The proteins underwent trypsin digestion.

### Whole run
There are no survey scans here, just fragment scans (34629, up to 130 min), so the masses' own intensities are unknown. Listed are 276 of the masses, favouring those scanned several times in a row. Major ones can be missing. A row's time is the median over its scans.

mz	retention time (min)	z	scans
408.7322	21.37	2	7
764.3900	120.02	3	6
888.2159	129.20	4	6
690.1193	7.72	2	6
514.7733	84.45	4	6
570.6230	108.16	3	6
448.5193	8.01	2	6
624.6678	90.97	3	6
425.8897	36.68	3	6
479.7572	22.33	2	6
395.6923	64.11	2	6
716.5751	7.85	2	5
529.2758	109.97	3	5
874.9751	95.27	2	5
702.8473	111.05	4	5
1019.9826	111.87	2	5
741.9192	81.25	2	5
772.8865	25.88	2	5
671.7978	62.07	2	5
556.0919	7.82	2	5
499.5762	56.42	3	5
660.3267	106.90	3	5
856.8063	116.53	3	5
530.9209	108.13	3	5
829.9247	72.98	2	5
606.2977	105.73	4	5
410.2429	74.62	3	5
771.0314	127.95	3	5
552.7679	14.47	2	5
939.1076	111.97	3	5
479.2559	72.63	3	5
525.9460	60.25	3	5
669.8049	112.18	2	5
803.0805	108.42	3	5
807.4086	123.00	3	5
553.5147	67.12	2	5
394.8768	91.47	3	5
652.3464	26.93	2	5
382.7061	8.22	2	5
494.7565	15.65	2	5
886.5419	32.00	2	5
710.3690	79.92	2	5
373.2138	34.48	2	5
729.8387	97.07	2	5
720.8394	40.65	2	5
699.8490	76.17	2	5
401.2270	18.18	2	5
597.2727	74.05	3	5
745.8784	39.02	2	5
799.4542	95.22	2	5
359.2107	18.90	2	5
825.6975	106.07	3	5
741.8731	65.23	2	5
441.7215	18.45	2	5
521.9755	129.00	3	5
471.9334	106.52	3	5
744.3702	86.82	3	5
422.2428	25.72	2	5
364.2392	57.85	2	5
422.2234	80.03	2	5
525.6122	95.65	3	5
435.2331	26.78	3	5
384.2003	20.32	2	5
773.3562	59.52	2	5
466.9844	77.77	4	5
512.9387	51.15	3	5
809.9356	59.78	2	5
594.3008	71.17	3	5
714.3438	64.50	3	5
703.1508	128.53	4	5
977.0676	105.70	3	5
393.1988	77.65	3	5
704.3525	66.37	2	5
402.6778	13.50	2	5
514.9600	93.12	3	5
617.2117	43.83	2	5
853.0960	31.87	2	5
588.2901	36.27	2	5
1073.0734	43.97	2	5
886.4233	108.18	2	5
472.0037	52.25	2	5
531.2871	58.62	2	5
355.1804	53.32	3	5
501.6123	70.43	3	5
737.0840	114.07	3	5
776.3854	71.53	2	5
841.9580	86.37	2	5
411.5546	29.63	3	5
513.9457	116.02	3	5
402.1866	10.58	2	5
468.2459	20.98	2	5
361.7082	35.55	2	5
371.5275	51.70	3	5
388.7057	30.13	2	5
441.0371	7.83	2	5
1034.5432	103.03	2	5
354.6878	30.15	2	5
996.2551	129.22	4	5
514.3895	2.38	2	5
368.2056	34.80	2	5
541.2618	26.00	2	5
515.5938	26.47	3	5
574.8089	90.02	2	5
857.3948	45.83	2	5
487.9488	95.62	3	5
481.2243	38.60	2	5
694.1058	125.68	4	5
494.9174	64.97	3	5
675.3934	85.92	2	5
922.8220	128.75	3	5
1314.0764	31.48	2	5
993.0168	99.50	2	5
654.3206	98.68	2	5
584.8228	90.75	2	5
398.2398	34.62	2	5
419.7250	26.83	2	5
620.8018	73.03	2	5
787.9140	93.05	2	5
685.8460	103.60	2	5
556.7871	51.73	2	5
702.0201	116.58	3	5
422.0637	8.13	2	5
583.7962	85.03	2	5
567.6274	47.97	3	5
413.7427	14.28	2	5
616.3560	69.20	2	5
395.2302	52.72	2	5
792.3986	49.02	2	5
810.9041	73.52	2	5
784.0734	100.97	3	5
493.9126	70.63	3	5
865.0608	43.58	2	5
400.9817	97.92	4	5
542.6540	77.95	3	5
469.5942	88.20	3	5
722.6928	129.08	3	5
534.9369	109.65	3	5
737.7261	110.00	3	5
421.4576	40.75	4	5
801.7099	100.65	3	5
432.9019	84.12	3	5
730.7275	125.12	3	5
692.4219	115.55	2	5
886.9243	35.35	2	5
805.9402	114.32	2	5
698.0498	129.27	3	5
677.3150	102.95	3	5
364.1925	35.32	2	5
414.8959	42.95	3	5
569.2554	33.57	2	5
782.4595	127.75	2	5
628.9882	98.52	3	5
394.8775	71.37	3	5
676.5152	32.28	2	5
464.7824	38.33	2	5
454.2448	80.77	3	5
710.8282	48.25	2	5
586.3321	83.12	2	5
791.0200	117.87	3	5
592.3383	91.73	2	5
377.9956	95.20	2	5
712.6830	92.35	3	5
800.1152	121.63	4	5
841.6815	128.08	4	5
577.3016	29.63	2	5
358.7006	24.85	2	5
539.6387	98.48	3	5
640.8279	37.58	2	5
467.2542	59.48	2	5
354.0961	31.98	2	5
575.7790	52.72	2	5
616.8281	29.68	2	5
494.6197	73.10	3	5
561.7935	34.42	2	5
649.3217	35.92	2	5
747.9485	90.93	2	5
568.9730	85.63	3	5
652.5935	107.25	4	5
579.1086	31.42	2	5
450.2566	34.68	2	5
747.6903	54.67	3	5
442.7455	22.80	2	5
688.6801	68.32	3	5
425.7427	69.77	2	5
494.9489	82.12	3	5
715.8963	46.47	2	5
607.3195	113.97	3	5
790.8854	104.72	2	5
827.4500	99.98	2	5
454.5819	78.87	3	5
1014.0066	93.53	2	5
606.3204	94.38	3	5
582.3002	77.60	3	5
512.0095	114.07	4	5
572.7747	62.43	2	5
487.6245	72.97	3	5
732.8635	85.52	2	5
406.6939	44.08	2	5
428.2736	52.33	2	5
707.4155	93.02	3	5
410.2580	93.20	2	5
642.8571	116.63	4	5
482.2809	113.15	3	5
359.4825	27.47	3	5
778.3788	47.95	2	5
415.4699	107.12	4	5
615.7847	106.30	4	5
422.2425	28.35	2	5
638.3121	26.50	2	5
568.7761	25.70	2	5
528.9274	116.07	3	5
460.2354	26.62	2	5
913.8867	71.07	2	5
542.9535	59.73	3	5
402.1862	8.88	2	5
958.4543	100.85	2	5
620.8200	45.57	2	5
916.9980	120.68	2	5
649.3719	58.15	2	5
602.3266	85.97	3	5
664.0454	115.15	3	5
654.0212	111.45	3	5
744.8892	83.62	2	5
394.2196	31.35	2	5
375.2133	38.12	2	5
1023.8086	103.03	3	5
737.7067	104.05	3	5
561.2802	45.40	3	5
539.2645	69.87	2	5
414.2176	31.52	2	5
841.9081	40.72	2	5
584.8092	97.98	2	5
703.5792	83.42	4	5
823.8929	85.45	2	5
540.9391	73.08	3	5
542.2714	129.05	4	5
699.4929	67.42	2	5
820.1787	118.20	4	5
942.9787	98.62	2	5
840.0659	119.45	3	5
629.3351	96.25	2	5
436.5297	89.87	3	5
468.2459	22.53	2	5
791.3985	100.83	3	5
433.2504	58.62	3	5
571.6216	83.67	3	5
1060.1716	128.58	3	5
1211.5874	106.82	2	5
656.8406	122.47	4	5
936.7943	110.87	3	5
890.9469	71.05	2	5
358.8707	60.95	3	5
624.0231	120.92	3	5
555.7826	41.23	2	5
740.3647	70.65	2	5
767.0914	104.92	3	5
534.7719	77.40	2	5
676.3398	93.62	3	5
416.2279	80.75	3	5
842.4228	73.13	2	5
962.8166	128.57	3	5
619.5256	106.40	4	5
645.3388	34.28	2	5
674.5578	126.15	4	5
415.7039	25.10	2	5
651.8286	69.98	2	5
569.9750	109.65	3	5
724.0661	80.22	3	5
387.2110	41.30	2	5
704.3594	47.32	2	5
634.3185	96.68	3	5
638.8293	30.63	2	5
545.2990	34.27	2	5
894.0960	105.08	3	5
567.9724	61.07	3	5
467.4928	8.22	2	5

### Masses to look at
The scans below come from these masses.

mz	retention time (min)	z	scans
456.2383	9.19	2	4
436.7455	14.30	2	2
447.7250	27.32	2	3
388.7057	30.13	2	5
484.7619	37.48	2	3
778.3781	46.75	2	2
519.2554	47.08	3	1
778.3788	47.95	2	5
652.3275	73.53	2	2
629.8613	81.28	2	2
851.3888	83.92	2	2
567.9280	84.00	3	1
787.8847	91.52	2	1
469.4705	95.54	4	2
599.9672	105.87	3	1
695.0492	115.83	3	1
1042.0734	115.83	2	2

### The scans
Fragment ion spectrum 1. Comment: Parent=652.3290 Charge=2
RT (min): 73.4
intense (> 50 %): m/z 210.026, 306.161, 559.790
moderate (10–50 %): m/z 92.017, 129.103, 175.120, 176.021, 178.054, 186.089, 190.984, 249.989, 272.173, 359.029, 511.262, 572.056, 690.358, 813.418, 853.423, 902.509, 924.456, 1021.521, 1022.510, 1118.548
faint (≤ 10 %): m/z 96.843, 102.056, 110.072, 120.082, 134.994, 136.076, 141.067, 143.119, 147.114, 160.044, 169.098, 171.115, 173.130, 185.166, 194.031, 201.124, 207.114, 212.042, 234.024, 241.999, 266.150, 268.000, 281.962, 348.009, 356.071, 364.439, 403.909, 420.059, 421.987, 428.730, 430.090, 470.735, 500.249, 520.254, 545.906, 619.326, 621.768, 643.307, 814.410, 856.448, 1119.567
Matched peaks:
mz,ion
175.12,y1
306.16,y2
520.25,y4
619.33,y5
690.36,y6
853.42,y7
924.46,y8
1021.52,y9
511.26,y9++
1118.55,y10
559.79,y10++
186.09,b2
143.12,int AV-CO
169.10,int PA
171.12,int AV
266.15,int PPA
500.25,int PPAYA
136.08,Imm-Y
Assignment: ANPPAYAVVDMR 99%

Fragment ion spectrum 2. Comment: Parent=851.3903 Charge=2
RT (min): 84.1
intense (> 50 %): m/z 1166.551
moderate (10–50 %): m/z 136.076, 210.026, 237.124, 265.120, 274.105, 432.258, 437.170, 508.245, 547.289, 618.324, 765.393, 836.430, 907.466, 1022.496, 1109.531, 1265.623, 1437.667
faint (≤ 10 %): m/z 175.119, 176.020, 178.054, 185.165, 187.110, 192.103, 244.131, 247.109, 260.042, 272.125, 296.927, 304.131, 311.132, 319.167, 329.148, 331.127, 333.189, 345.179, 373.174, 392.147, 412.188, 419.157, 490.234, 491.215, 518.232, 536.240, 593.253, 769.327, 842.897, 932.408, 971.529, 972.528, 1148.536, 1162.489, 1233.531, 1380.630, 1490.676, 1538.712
Matched peaks:
mz,ion
175.12,y1
333.19,y3
432.26,y4
547.29,y5
618.32,y6
765.39,y7
836.43,y8
907.47,y9
1022.50,y10
1109.53,y11
1166.55,y12
1265.62,y13
1380.63,y14
1437.67,y15
1538.71,y16
265.12,b2
437.17,b4
536.24,b5
593.25,b6
1148.54,y12-H2O
247.11,b2-H2O
304.13,b3-H2O
419.16,b4-H2O
518.23,b5-H2O
237.12,a2
508.25,a5
187.11,int VS
244.13,int VGS
272.13,int GDV
274.11,int TGD
329.15,int GDVG
331.13,int GSDA
373.17,int TGDV
136.08,Imm-Y
Assignment: YTGDVGSDAAFADVSAR 99%

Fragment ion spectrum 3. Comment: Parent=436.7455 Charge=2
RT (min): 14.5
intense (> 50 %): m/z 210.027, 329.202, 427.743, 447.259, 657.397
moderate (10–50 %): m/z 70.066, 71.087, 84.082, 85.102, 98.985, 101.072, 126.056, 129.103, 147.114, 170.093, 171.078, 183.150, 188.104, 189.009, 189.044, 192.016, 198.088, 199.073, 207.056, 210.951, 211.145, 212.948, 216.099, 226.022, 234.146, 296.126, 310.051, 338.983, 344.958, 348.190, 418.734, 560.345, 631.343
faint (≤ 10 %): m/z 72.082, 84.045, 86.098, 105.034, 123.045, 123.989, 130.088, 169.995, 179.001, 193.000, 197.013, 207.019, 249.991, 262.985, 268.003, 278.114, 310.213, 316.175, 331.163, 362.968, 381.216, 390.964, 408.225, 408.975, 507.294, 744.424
Matched peaks:
mz,ion
147.11,y1
234.15,y2
348.19,y3
447.26,y4
560.35,y5
657.40,y6
329.20,y6++
744.42,y7
216.10,b2
129.10,y1-H2O
130.09,y1-NH3
331.16,y3-NH3
198.09,b2-H2O
199.07,b2-NH3
296.13,b3-NH3
408.23,b4-H2O
507.29,b5-H2O
101.07,a1
188.10,a2
427.74,parent-H2O++
183.15,int PI-CO
211.15,int PI
310.21,int PIV
70.07,Imm-P
72.08,Imm-V
84.05,Imm-Q-NH3
84.08,Imm-K-NH3
86.10,Imm-L/I
Assignment: QSPIVNSK 99%

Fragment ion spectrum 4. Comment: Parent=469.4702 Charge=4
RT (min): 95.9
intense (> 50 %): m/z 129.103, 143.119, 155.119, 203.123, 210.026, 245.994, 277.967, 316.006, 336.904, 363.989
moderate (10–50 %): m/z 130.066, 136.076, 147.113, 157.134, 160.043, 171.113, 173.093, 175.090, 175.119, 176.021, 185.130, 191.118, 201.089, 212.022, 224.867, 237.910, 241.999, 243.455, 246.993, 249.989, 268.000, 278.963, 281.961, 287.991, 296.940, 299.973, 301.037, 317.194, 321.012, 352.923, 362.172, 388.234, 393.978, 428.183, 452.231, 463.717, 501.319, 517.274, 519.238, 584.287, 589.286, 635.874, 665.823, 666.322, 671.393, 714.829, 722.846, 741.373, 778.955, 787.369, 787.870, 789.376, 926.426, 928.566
Matched peaks:
mz,ion
175.12,y1
452.23,y3
589.29,y4
789.38,y6
926.43,y7
463.72,y7++
584.29,y9++
665.82,y10++
722.85,y11++
787.37,y12++
519.24,y8-NH3++
203.12,a2
136.08,Imm-Y
666.32,y10++ iso1
787.87,y12++ iso1
Assignment: VMAENYLQHAEHYNR 99%

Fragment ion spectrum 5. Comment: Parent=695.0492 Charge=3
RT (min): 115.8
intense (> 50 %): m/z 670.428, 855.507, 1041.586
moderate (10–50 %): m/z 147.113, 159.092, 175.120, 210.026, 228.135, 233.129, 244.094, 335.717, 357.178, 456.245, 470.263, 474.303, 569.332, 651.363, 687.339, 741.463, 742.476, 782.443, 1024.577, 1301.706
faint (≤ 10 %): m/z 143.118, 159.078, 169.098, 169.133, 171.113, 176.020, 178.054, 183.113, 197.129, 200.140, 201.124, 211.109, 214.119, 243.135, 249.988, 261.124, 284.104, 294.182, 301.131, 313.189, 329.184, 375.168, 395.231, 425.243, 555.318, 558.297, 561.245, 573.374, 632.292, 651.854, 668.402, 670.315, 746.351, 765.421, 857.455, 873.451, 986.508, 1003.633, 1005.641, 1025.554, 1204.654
Matched peaks:
mz,ion
175.12,y1
474.30,y4
573.37,y5
670.43,y6
335.72,y6++
741.46,y7
855.51,y8
1041.59,y9
1204.65,y10
1301.71,y11
228.14,b2
357.18,b3
470.26,b4
569.33,b5
668.40,b6
782.44,b7
211.11,b2-NH3
765.42,b7-NH3
200.14,a2
329.18,a3
169.10,int AP
169.13,int PV-CO
183.11,int SI-H2O
197.13,int PV
201.12,int SI
214.12,int VN
233.13,int PY-CO
243.14,int EI
244.09,int NE
261.12,int PY
301.13,int WN
313.19,int VVN
375.17,int NPY
456.25,int NEIV
561.25,int NPYW
159.09,Imm-W
Assignment: INEIVVNPYWNAPVSIVR 99%

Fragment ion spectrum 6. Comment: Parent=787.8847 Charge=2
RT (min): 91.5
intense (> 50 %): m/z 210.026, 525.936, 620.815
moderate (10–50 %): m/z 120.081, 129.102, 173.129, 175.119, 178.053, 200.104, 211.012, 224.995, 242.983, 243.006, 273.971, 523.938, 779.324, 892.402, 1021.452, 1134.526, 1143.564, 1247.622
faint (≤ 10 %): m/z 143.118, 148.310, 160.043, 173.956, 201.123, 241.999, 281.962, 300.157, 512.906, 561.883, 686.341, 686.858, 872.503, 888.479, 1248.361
Matched peaks:
mz,ion
175.12,y1
779.32,y7
892.40,y8
1021.45,y9
1134.53,y10
1247.62,y11
200.10,b3
Assignment: GAAQLLELSASDEDR 98%

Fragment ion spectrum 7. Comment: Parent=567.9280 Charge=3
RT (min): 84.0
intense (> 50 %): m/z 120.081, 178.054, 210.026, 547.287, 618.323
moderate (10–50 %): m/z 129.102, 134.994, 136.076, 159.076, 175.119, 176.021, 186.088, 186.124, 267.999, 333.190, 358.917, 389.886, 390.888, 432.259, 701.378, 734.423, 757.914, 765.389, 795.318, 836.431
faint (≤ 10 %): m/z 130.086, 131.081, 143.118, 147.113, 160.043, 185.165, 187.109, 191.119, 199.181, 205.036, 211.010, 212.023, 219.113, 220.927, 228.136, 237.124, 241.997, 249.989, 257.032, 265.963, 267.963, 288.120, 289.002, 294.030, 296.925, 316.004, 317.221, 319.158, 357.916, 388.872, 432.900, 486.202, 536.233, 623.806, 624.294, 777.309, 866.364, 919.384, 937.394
Same neutral mass as scan 2, at another charge and at about the same time. Shared peaks include that scan's b5, y1, y3, y4, y5, y6, y7 and y8.
Matched peaks:
mz,ion
175.12,y1
333.19,y3
432.26,y4
547.29,y5
618.32,y6
765.39,y7
836.43,y8
536.23,b5
795.32,b8
866.36,b9
937.39,b10
777.31,b8-H2O
919.38,b10-H2O
237.12,a2
131.08,int TG-CO
159.08,int TG
187.11,int VS
191.12,int AF-CO
219.11,int AF
120.08,Imm-F
136.08,Imm-Y
Assignment: YTGDVGSDAAFADVSAR 99%

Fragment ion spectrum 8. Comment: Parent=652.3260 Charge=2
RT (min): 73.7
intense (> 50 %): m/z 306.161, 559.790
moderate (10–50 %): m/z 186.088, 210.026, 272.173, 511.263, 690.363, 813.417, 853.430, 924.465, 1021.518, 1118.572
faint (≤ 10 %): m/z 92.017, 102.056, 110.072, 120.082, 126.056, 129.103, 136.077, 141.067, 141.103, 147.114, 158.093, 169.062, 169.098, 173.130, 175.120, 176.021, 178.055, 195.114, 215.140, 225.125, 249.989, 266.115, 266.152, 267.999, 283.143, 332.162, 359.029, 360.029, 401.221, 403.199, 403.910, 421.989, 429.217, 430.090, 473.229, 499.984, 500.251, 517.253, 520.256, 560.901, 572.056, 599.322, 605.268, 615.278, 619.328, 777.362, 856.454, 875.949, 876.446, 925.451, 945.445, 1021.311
Same precursor as scan 1 and at about the same time. Recurring here: that scan's y5, y6, y7, y8, y9, y9++, y10 and y10++.
Matched peaks:
mz,ion
175.12,y1
306.16,y2
520.26,y4
619.33,y5
690.36,y6
853.43,y7
924.47,y8
1021.52,y9
511.26,y9++
1118.57,y10
559.79,y10++
186.09,b2
283.14,b3
169.06,b2-NH3
266.12,b3-NH3
158.09,a2
141.10,int PA-CO
169.10,int PA
195.11,int PP
266.15,int PPA
332.16,int PAY
403.20,int PAYA
429.22,int PPAY
500.25,int PPAYA
599.32,int PPAYAV
136.08,Imm-Y
Assignment: ANPPAYAVVDMR 99%

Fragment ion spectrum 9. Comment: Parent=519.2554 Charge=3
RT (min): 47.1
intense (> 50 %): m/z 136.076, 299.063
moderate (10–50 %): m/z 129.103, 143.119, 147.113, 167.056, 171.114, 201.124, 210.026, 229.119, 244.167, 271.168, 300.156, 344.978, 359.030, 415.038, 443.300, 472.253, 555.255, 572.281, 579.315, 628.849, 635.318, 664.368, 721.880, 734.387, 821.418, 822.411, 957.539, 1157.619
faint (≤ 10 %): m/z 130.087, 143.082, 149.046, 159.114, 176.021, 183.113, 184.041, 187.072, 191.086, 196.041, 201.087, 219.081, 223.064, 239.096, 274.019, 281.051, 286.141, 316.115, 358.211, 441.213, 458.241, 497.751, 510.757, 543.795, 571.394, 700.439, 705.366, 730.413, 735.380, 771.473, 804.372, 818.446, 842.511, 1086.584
Matched peaks:
mz,ion
147.11,y1
244.17,y2
358.21,y3
472.25,y4
635.32,y5
734.39,y6
821.42,y7
458.24,b5
572.28,b6
129.10,y1-H2O
130.09,y1-NH3
183.11,b2-NH3
441.21,b5-NH3
555.26,b6-NH3
804.37,b8-H2O
136.08,Imm-Y
Assignment: KASGNNYSVYNNPK 99%
Likely co-fragmented peptide: IDAVAEDAAEKPAKK, charge 3, m/z 519.28; its peaks: b2 229.12, b3 300.16, y4 443.30, y5 571.39, y6 700.44, y7 771.47, y8 842.51, y9 957.54, y10 1086.58, y11 1157.62

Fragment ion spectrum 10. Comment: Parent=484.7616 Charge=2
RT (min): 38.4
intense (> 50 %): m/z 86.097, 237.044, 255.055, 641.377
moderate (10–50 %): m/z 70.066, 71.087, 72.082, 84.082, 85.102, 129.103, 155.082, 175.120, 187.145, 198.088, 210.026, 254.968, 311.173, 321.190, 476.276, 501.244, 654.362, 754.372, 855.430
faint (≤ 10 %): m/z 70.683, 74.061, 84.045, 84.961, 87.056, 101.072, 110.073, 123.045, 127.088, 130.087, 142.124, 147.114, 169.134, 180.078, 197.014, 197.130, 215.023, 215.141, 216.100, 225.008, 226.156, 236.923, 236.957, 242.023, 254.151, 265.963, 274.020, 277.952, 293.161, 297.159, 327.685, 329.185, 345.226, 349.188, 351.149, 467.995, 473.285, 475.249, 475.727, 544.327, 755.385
Matched peaks:
mz,ion
175.12,y1
501.24,y4
349.19,y6++
855.43,y8
215.14,b2
197.13,b2-H2O
254.15,b3-H2O
187.15,a2
311.17,int VPN
70.07,Imm-P
72.08,Imm-V
74.06,Imm-T
86.10,Imm-L/I
87.06,Imm-N
Assignment: LTGPVPNDR 70%
Likely co-fragmented peptide: QSIPAQVAR, charge 2, m/z 485.28; its peaks: b2 216.10, b3 329.19, y3 345.23, y4 473.29, y5 544.33, y6 641.38

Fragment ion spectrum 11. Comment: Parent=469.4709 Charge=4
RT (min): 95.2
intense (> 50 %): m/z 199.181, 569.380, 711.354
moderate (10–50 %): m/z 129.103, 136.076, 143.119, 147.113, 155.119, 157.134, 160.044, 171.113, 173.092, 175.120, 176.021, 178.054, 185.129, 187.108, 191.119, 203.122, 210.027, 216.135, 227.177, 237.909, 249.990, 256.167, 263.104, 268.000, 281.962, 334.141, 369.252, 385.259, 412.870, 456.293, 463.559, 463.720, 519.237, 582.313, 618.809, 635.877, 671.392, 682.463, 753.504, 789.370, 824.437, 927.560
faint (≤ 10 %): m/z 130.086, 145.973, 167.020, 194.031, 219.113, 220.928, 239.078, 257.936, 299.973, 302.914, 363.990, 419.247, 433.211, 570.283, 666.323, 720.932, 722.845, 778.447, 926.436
The same precursor as scan 4. Recurring here: that scan's y1, y6, y7, y7++ and y11++.
Matched peaks:
mz,ion
175.12,y1
789.37,y6
926.44,y7
463.72,y7++
722.85,y11++
519.24,y8-NH3++
203.12,a2
136.08,Imm-Y
Assignment: VMAENYLQHAEHYNR 90%

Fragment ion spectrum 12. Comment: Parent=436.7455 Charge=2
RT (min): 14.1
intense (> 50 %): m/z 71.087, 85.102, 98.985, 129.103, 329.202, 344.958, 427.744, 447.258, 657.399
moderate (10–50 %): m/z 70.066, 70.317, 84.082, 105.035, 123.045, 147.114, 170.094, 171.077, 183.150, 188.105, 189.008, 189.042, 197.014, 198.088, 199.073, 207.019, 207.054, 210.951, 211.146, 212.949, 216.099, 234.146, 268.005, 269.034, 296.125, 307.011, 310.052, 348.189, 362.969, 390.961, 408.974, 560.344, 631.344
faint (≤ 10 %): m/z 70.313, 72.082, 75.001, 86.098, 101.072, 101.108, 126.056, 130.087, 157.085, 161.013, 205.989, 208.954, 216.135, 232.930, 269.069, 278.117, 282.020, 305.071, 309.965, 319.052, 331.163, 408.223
The same precursor as scan 3 and at about the same time. Shared peaks include that scan's b2, y1, y2, y3, y4, y5, y6 and y6++.
Matched peaks:
mz,ion
147.11,y1
234.15,y2
348.19,y3
447.26,y4
560.34,y5
657.40,y6
329.20,y6++
216.10,b2
129.10,y1-H2O
130.09,y1-NH3
216.14,y2-H2O
331.16,y3-NH3
198.09,b2-H2O
199.07,b2-NH3
296.13,b3-NH3
408.22,b4-H2O
101.07,a1
188.11,a2
427.74,parent-H2O++
70.07,Imm-P
72.08,Imm-V
84.08,Imm-K-NH3
86.10,Imm-L/I
101.11,Imm-K
Assignment: QSPIVNSK 99%

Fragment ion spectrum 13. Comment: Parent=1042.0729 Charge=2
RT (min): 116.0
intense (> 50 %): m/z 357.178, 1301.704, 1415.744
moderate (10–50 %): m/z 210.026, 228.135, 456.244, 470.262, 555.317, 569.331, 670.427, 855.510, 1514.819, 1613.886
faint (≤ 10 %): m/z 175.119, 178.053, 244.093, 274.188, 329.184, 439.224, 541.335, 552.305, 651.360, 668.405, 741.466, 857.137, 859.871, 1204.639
Same neutral mass as scan 5, at another charge and at about the same time. Recurring here: that scan's b5, b6, y1, y6, y7, y8, y10 and y11.
Matched peaks:
mz,ion
175.12,y1
274.19,y2
670.43,y6
741.47,y7
855.51,y8
1204.64,y10
1301.70,y11
651.36,y11++
1415.74,y12
1514.82,y13
1613.89,y14
228.14,b2
357.18,b3
470.26,b4
569.33,b5
668.41,b6
552.31,b5-NH3
329.18,a3
541.34,a5
244.09,int NE
456.24,int NEIV
Assignment: INEIVVNPYWNAPVSIVR 99%

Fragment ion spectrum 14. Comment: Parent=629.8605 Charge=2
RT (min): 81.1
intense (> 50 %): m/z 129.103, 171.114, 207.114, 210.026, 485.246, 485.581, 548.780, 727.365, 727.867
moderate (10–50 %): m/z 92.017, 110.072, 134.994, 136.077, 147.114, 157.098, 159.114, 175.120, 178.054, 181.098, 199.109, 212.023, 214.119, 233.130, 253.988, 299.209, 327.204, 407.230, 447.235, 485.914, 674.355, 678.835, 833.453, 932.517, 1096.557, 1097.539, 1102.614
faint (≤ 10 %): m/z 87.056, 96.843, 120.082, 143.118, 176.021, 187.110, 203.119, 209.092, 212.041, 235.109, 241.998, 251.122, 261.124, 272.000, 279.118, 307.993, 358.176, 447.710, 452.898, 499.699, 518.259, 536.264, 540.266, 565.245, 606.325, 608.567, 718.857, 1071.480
Matched peaks:
mz,ion
147.11,y1
407.23,y3
606.33,y5
833.45,y7
932.52,y8
1102.61,y10
157.10,b2
214.12,b3
327.20,b4
518.26,y4-NH3
129.10,a2
299.21,a4
87.06,Imm-N
136.08,Imm-Y
Assignment: GVGLVNIAQPYK 99%

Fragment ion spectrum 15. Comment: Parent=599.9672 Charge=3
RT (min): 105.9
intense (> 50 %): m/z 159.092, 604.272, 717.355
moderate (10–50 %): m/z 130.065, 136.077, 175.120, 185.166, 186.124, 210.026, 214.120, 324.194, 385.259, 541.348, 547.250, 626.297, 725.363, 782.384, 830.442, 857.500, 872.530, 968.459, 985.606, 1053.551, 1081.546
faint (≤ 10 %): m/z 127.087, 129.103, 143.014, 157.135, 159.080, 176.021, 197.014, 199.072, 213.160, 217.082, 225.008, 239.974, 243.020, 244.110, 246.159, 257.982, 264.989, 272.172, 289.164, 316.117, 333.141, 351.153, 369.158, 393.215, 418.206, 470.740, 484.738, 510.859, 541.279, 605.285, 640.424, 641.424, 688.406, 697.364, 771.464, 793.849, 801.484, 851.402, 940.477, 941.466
Matched peaks:
mz,ion
175.12,y1
289.16,y2
418.21,y3
547.25,y4
604.27,y5
717.36,y6
830.44,y7
626.30,b6
725.36,b7
782.38,b8
968.46,b9
484.74,b9++
1081.55,b10
541.28,b10++
697.36,a7
1053.55,a10
244.11,int GW
316.12,int GEE
159.09,Imm-W
Assignment: DREPGAVGWLIGEENR 99%

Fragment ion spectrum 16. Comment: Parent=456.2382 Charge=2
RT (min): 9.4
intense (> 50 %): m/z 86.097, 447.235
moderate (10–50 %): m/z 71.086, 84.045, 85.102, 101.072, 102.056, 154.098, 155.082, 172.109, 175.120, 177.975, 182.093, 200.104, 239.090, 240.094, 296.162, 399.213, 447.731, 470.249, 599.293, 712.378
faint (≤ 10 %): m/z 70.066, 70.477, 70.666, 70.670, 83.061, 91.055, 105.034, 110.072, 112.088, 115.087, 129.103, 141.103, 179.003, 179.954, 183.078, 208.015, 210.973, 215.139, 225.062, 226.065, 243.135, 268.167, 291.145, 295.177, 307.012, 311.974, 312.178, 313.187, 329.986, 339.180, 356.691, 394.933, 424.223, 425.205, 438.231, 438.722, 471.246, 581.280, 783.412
Matched peaks:
mz,ion
175.12,y1
312.18,y2
399.21,y3
470.25,y4
599.29,y5
712.38,y6
356.69,y6++
783.41,y7
200.10,b2
313.19,b3
581.28,y5-H2O
291.15,y5-H2O++
182.09,b2-H2O
183.08,b2-NH3
295.18,b3-H2O
296.16,b3-NH3
424.22,b4-H2O
425.21,b4-NH3
101.07,a1
172.11,a2
447.24,parent-H2O++
447.73,parent-NH3++
215.14,int LE-CO
243.14,int LE
84.05,Imm-E-H2O
86.10,Imm-L/I
102.06,Imm-E
110.07,Imm-H
112.09,Imm-R-NH3
Assignment: QALEASHR 99%

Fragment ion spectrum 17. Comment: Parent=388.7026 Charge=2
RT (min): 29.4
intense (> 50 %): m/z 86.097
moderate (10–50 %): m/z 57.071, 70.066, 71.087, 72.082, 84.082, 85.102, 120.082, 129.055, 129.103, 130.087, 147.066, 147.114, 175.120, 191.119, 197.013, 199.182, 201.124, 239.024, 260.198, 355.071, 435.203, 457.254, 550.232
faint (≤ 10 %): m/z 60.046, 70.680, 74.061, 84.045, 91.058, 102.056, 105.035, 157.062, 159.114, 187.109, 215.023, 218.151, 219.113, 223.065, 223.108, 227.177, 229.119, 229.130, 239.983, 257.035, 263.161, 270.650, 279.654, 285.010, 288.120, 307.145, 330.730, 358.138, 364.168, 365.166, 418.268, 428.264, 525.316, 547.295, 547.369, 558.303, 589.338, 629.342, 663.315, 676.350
Matched peaks:
mz,ion
147.11,y1
307.15,y2
364.17,y3
435.20,y4
550.23,y5
663.32,y6
227.18,b2
129.10,y1-H2O
130.09,y1-NH3
199.18,a2
84.08,Imm-K-NH3
86.10,Imm-L/I
Assignment: LLDAGC[Carbamidomethyl]K 99%

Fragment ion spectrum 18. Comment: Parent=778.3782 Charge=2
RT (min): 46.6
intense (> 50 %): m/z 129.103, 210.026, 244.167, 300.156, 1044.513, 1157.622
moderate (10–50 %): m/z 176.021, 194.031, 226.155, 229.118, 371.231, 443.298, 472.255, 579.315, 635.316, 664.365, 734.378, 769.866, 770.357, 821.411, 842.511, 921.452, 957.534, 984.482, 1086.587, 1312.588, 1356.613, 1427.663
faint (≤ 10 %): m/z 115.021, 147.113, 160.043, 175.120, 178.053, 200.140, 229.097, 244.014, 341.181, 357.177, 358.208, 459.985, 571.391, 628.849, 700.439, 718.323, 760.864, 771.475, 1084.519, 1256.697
The same neutral mass as scan 9, at another charge. Recurring here: that scan's y1, y2, y3, y4, y5, y6 and y7.
Matched peaks:
mz,ion
147.11,y1
244.17,y2
358.21,y3
472.26,y4
635.32,y5
734.38,y6
821.41,y7
984.48,y8
1356.61,y12
1427.66,y13
200.14,b2
921.45,b9
1084.52,b10
1312.59,b12
129.10,y1-H2O
226.16,y2-H2O
341.18,y3-NH3
718.32,b7-NH3
769.87,parent-NH3++
Assignment: KASGNNYSVYNNPK 99%
Likely co-fragmented peptide: IDAVAEDAAEKPAKK, charge 2, m/z 778.42; its peaks: b2 229.12, b3 300.16, y4 443.30, y5 571.39, y6 700.44, y7 771.48, y8 842.51, y9 957.53, y10 1086.59, y11 1157.62

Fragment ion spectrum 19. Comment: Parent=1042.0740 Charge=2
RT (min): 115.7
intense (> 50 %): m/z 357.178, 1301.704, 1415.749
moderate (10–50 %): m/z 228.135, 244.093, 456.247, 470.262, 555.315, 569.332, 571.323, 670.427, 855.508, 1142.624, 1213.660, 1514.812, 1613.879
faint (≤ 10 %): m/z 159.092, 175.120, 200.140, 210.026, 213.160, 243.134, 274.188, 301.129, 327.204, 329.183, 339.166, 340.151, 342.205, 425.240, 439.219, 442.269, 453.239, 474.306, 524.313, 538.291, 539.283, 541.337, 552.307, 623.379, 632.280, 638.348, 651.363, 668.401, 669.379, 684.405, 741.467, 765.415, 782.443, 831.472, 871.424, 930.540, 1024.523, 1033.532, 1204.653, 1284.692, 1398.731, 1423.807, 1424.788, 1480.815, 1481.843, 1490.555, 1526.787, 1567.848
The same precursor as scan 13 and at about the same time. Shared peaks include that scan's y7, y8, y10, y11, y11++, y12, y13 and y14.
Matched peaks:
mz,ion
175.12,y1
274.19,y2
474.31,y4
670.43,y6
741.47,y7
855.51,y8
1204.65,y10
1301.70,y11
651.36,y11++
1415.75,y12
1514.81,y13
1613.88,y14
228.14,b2
357.18,b3
470.26,b4
569.33,b5
668.40,b6
782.44,b7
1398.73,y12-NH3
339.17,b3-H2O
340.15,b3-NH3
453.24,b4-NH3
552.31,b5-NH3
765.42,b7-NH3
200.14,a2
329.18,a3
442.27,a4
541.34,a5
213.16,int IV
243.13,int EI
244.09,int NE
342.21,int EIV
456.25,int NEIV
159.09,Imm-W
Assignment: INEIVVNPYWNAPVSIVR 99%
Likely co-fragmented peptide: WNSESGPIAPDVFIPVAER, charge 2, m/z 1042.53; its peaks: b2 301.13, y5 571.32, y6 684.41, y7 831.47, y8 930.54, y10 1142.62, y11 1213.66, y13 1423.81, y14 1480.82, y15 1567.85

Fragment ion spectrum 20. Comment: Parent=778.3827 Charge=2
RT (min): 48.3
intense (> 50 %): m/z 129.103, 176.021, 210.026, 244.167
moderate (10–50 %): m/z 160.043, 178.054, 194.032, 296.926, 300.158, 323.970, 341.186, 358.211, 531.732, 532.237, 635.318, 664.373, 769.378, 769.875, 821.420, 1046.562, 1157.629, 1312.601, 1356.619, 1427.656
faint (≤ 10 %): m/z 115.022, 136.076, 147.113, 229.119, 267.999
Same neutral mass as scan 9, at another charge. Shared peaks include that scan's y1, y2, y3, y5 and y7.
Matched peaks:
mz,ion
147.11,y1
244.17,y2
358.21,y3
635.32,y5
821.42,y7
1356.62,y12
1427.66,y13
1312.60,b12
129.10,y1-H2O
341.19,y3-NH3
769.38,parent-H2O++
769.88,parent-NH3++
136.08,Imm-Y
Assignment: KASGNNYSVYNNPK 99%

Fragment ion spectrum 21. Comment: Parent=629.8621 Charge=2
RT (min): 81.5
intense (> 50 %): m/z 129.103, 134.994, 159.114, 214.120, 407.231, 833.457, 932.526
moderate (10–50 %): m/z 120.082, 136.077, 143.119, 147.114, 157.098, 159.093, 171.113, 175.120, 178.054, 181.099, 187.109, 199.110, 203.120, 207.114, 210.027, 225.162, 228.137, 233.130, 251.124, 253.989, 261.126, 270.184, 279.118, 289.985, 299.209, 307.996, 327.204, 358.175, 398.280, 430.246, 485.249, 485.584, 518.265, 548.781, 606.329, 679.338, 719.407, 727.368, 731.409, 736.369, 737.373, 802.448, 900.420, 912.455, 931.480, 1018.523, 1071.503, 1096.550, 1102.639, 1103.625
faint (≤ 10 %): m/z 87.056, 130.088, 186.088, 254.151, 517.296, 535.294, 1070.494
Same precursor as scan 14 and at about the same time. Shared peaks include scan 14's b3, b4, y1, y3, y5, y7, y8 and y10.
Matched peaks:
mz,ion
147.11,y1
407.23,y3
535.29,y4
606.33,y5
719.41,y6
833.46,y7
932.53,y8
1102.64,y10
157.10,b2
214.12,b3
327.20,b4
130.09,y1-NH3
518.27,y4-NH3
129.10,a2
299.21,a4
270.18,int VGL
87.06,Imm-N
136.08,Imm-Y
Assignment: GVGLVNIAQPYK 99%

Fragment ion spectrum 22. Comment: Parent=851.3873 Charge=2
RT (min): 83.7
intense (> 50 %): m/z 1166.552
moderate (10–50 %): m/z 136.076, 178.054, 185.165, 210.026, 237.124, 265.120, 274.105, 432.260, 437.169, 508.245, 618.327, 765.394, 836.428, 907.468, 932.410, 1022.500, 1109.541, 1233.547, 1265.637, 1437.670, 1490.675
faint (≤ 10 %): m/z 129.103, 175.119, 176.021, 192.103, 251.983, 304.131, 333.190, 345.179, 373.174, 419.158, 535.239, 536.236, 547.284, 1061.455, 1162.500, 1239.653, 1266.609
Same neutral mass as scan 7, in a different charge state and at about the same time. The peaks in common include that scan's b5, y1, y3, y4, y5, y6, y7 and y8.
Matched peaks:
mz,ion
175.12,y1
333.19,y3
432.26,y4
547.28,y5
618.33,y6
765.39,y7
836.43,y8
907.47,y9
1022.50,y10
1109.54,y11
1166.55,y12
1265.64,y13
1437.67,y15
265.12,b2
437.17,b4
536.24,b5
304.13,b3-H2O
419.16,b4-H2O
237.12,a2
508.25,a5
274.11,int TGD
373.17,int TGDV
136.08,Imm-Y
Assignment: YTGDVGSDAAFADVSAR 99%

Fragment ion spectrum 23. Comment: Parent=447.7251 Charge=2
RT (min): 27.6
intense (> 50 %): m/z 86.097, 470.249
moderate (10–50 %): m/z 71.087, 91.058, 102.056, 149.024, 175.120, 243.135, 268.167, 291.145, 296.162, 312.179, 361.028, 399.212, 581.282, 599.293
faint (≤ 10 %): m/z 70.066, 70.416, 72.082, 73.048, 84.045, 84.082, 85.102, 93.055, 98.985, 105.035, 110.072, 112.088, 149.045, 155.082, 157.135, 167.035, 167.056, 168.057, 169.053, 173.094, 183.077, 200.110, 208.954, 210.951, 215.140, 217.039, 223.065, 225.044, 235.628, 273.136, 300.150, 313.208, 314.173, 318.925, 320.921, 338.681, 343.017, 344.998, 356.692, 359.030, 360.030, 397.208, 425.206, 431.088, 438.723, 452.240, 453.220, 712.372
Compared with scan 16, the neutral mass is about 17.03 Da lighter. Recurring here: scan 16's y1, y2, y3, y4, y5, y6 and y6++. Moved by the same mass: that scan's b2 to 183.08, b3 to 296.16.
Matched peaks:
mz,ion
175.12,y1
312.18,y2
399.21,y3
470.25,y4
235.63,y4++
599.29,y5
300.15,y5++
712.37,y6
356.69,y6++
183.08,b2
296.16,b3
425.21,b4
452.24,y4-H2O
453.22,y4-NH3
581.28,y5-H2O
291.15,y5-H2O++
84.05,a1
155.08,a2
268.17,a3
397.21,a4
438.72,parent-H2O++
215.14,int LE-CO
243.14,int LE
314.17,int ALE
86.10,Imm-L/I
102.06,Imm-E
110.07,Imm-H
112.09,Imm-R-NH3
Assignment: [Gln->pyro-Glu]-QALEASHR 99%

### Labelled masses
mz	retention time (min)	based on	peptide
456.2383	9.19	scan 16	QALEASHR
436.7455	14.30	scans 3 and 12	QSPIVNSK
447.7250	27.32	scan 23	[Gln->pyro-Glu]-QALEASHR
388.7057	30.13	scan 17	LLDAGC[Carbamidomethyl]K
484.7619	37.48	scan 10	LTGPVPNDR (uncertain)
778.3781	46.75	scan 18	KASGNNYSVYNNPK
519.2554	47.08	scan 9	KASGNNYSVYNNPK
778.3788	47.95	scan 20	KASGNNYSVYNNPK
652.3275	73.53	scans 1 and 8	ANPPAYAVVDMR
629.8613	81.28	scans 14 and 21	GVGLVNIAQPYK
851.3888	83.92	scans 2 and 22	YTGDVGSDAAFADVSAR
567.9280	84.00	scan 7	YTGDVGSDAAFADVSAR
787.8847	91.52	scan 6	GAAQLLELSASDEDR
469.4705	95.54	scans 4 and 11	VMAENYLQHAEHYNR
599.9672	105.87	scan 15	DREPGAVGWLIGEENR
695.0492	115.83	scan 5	INEIVVNPYWNAPVSIVR
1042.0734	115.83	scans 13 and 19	INEIVVNPYWNAPVSIVR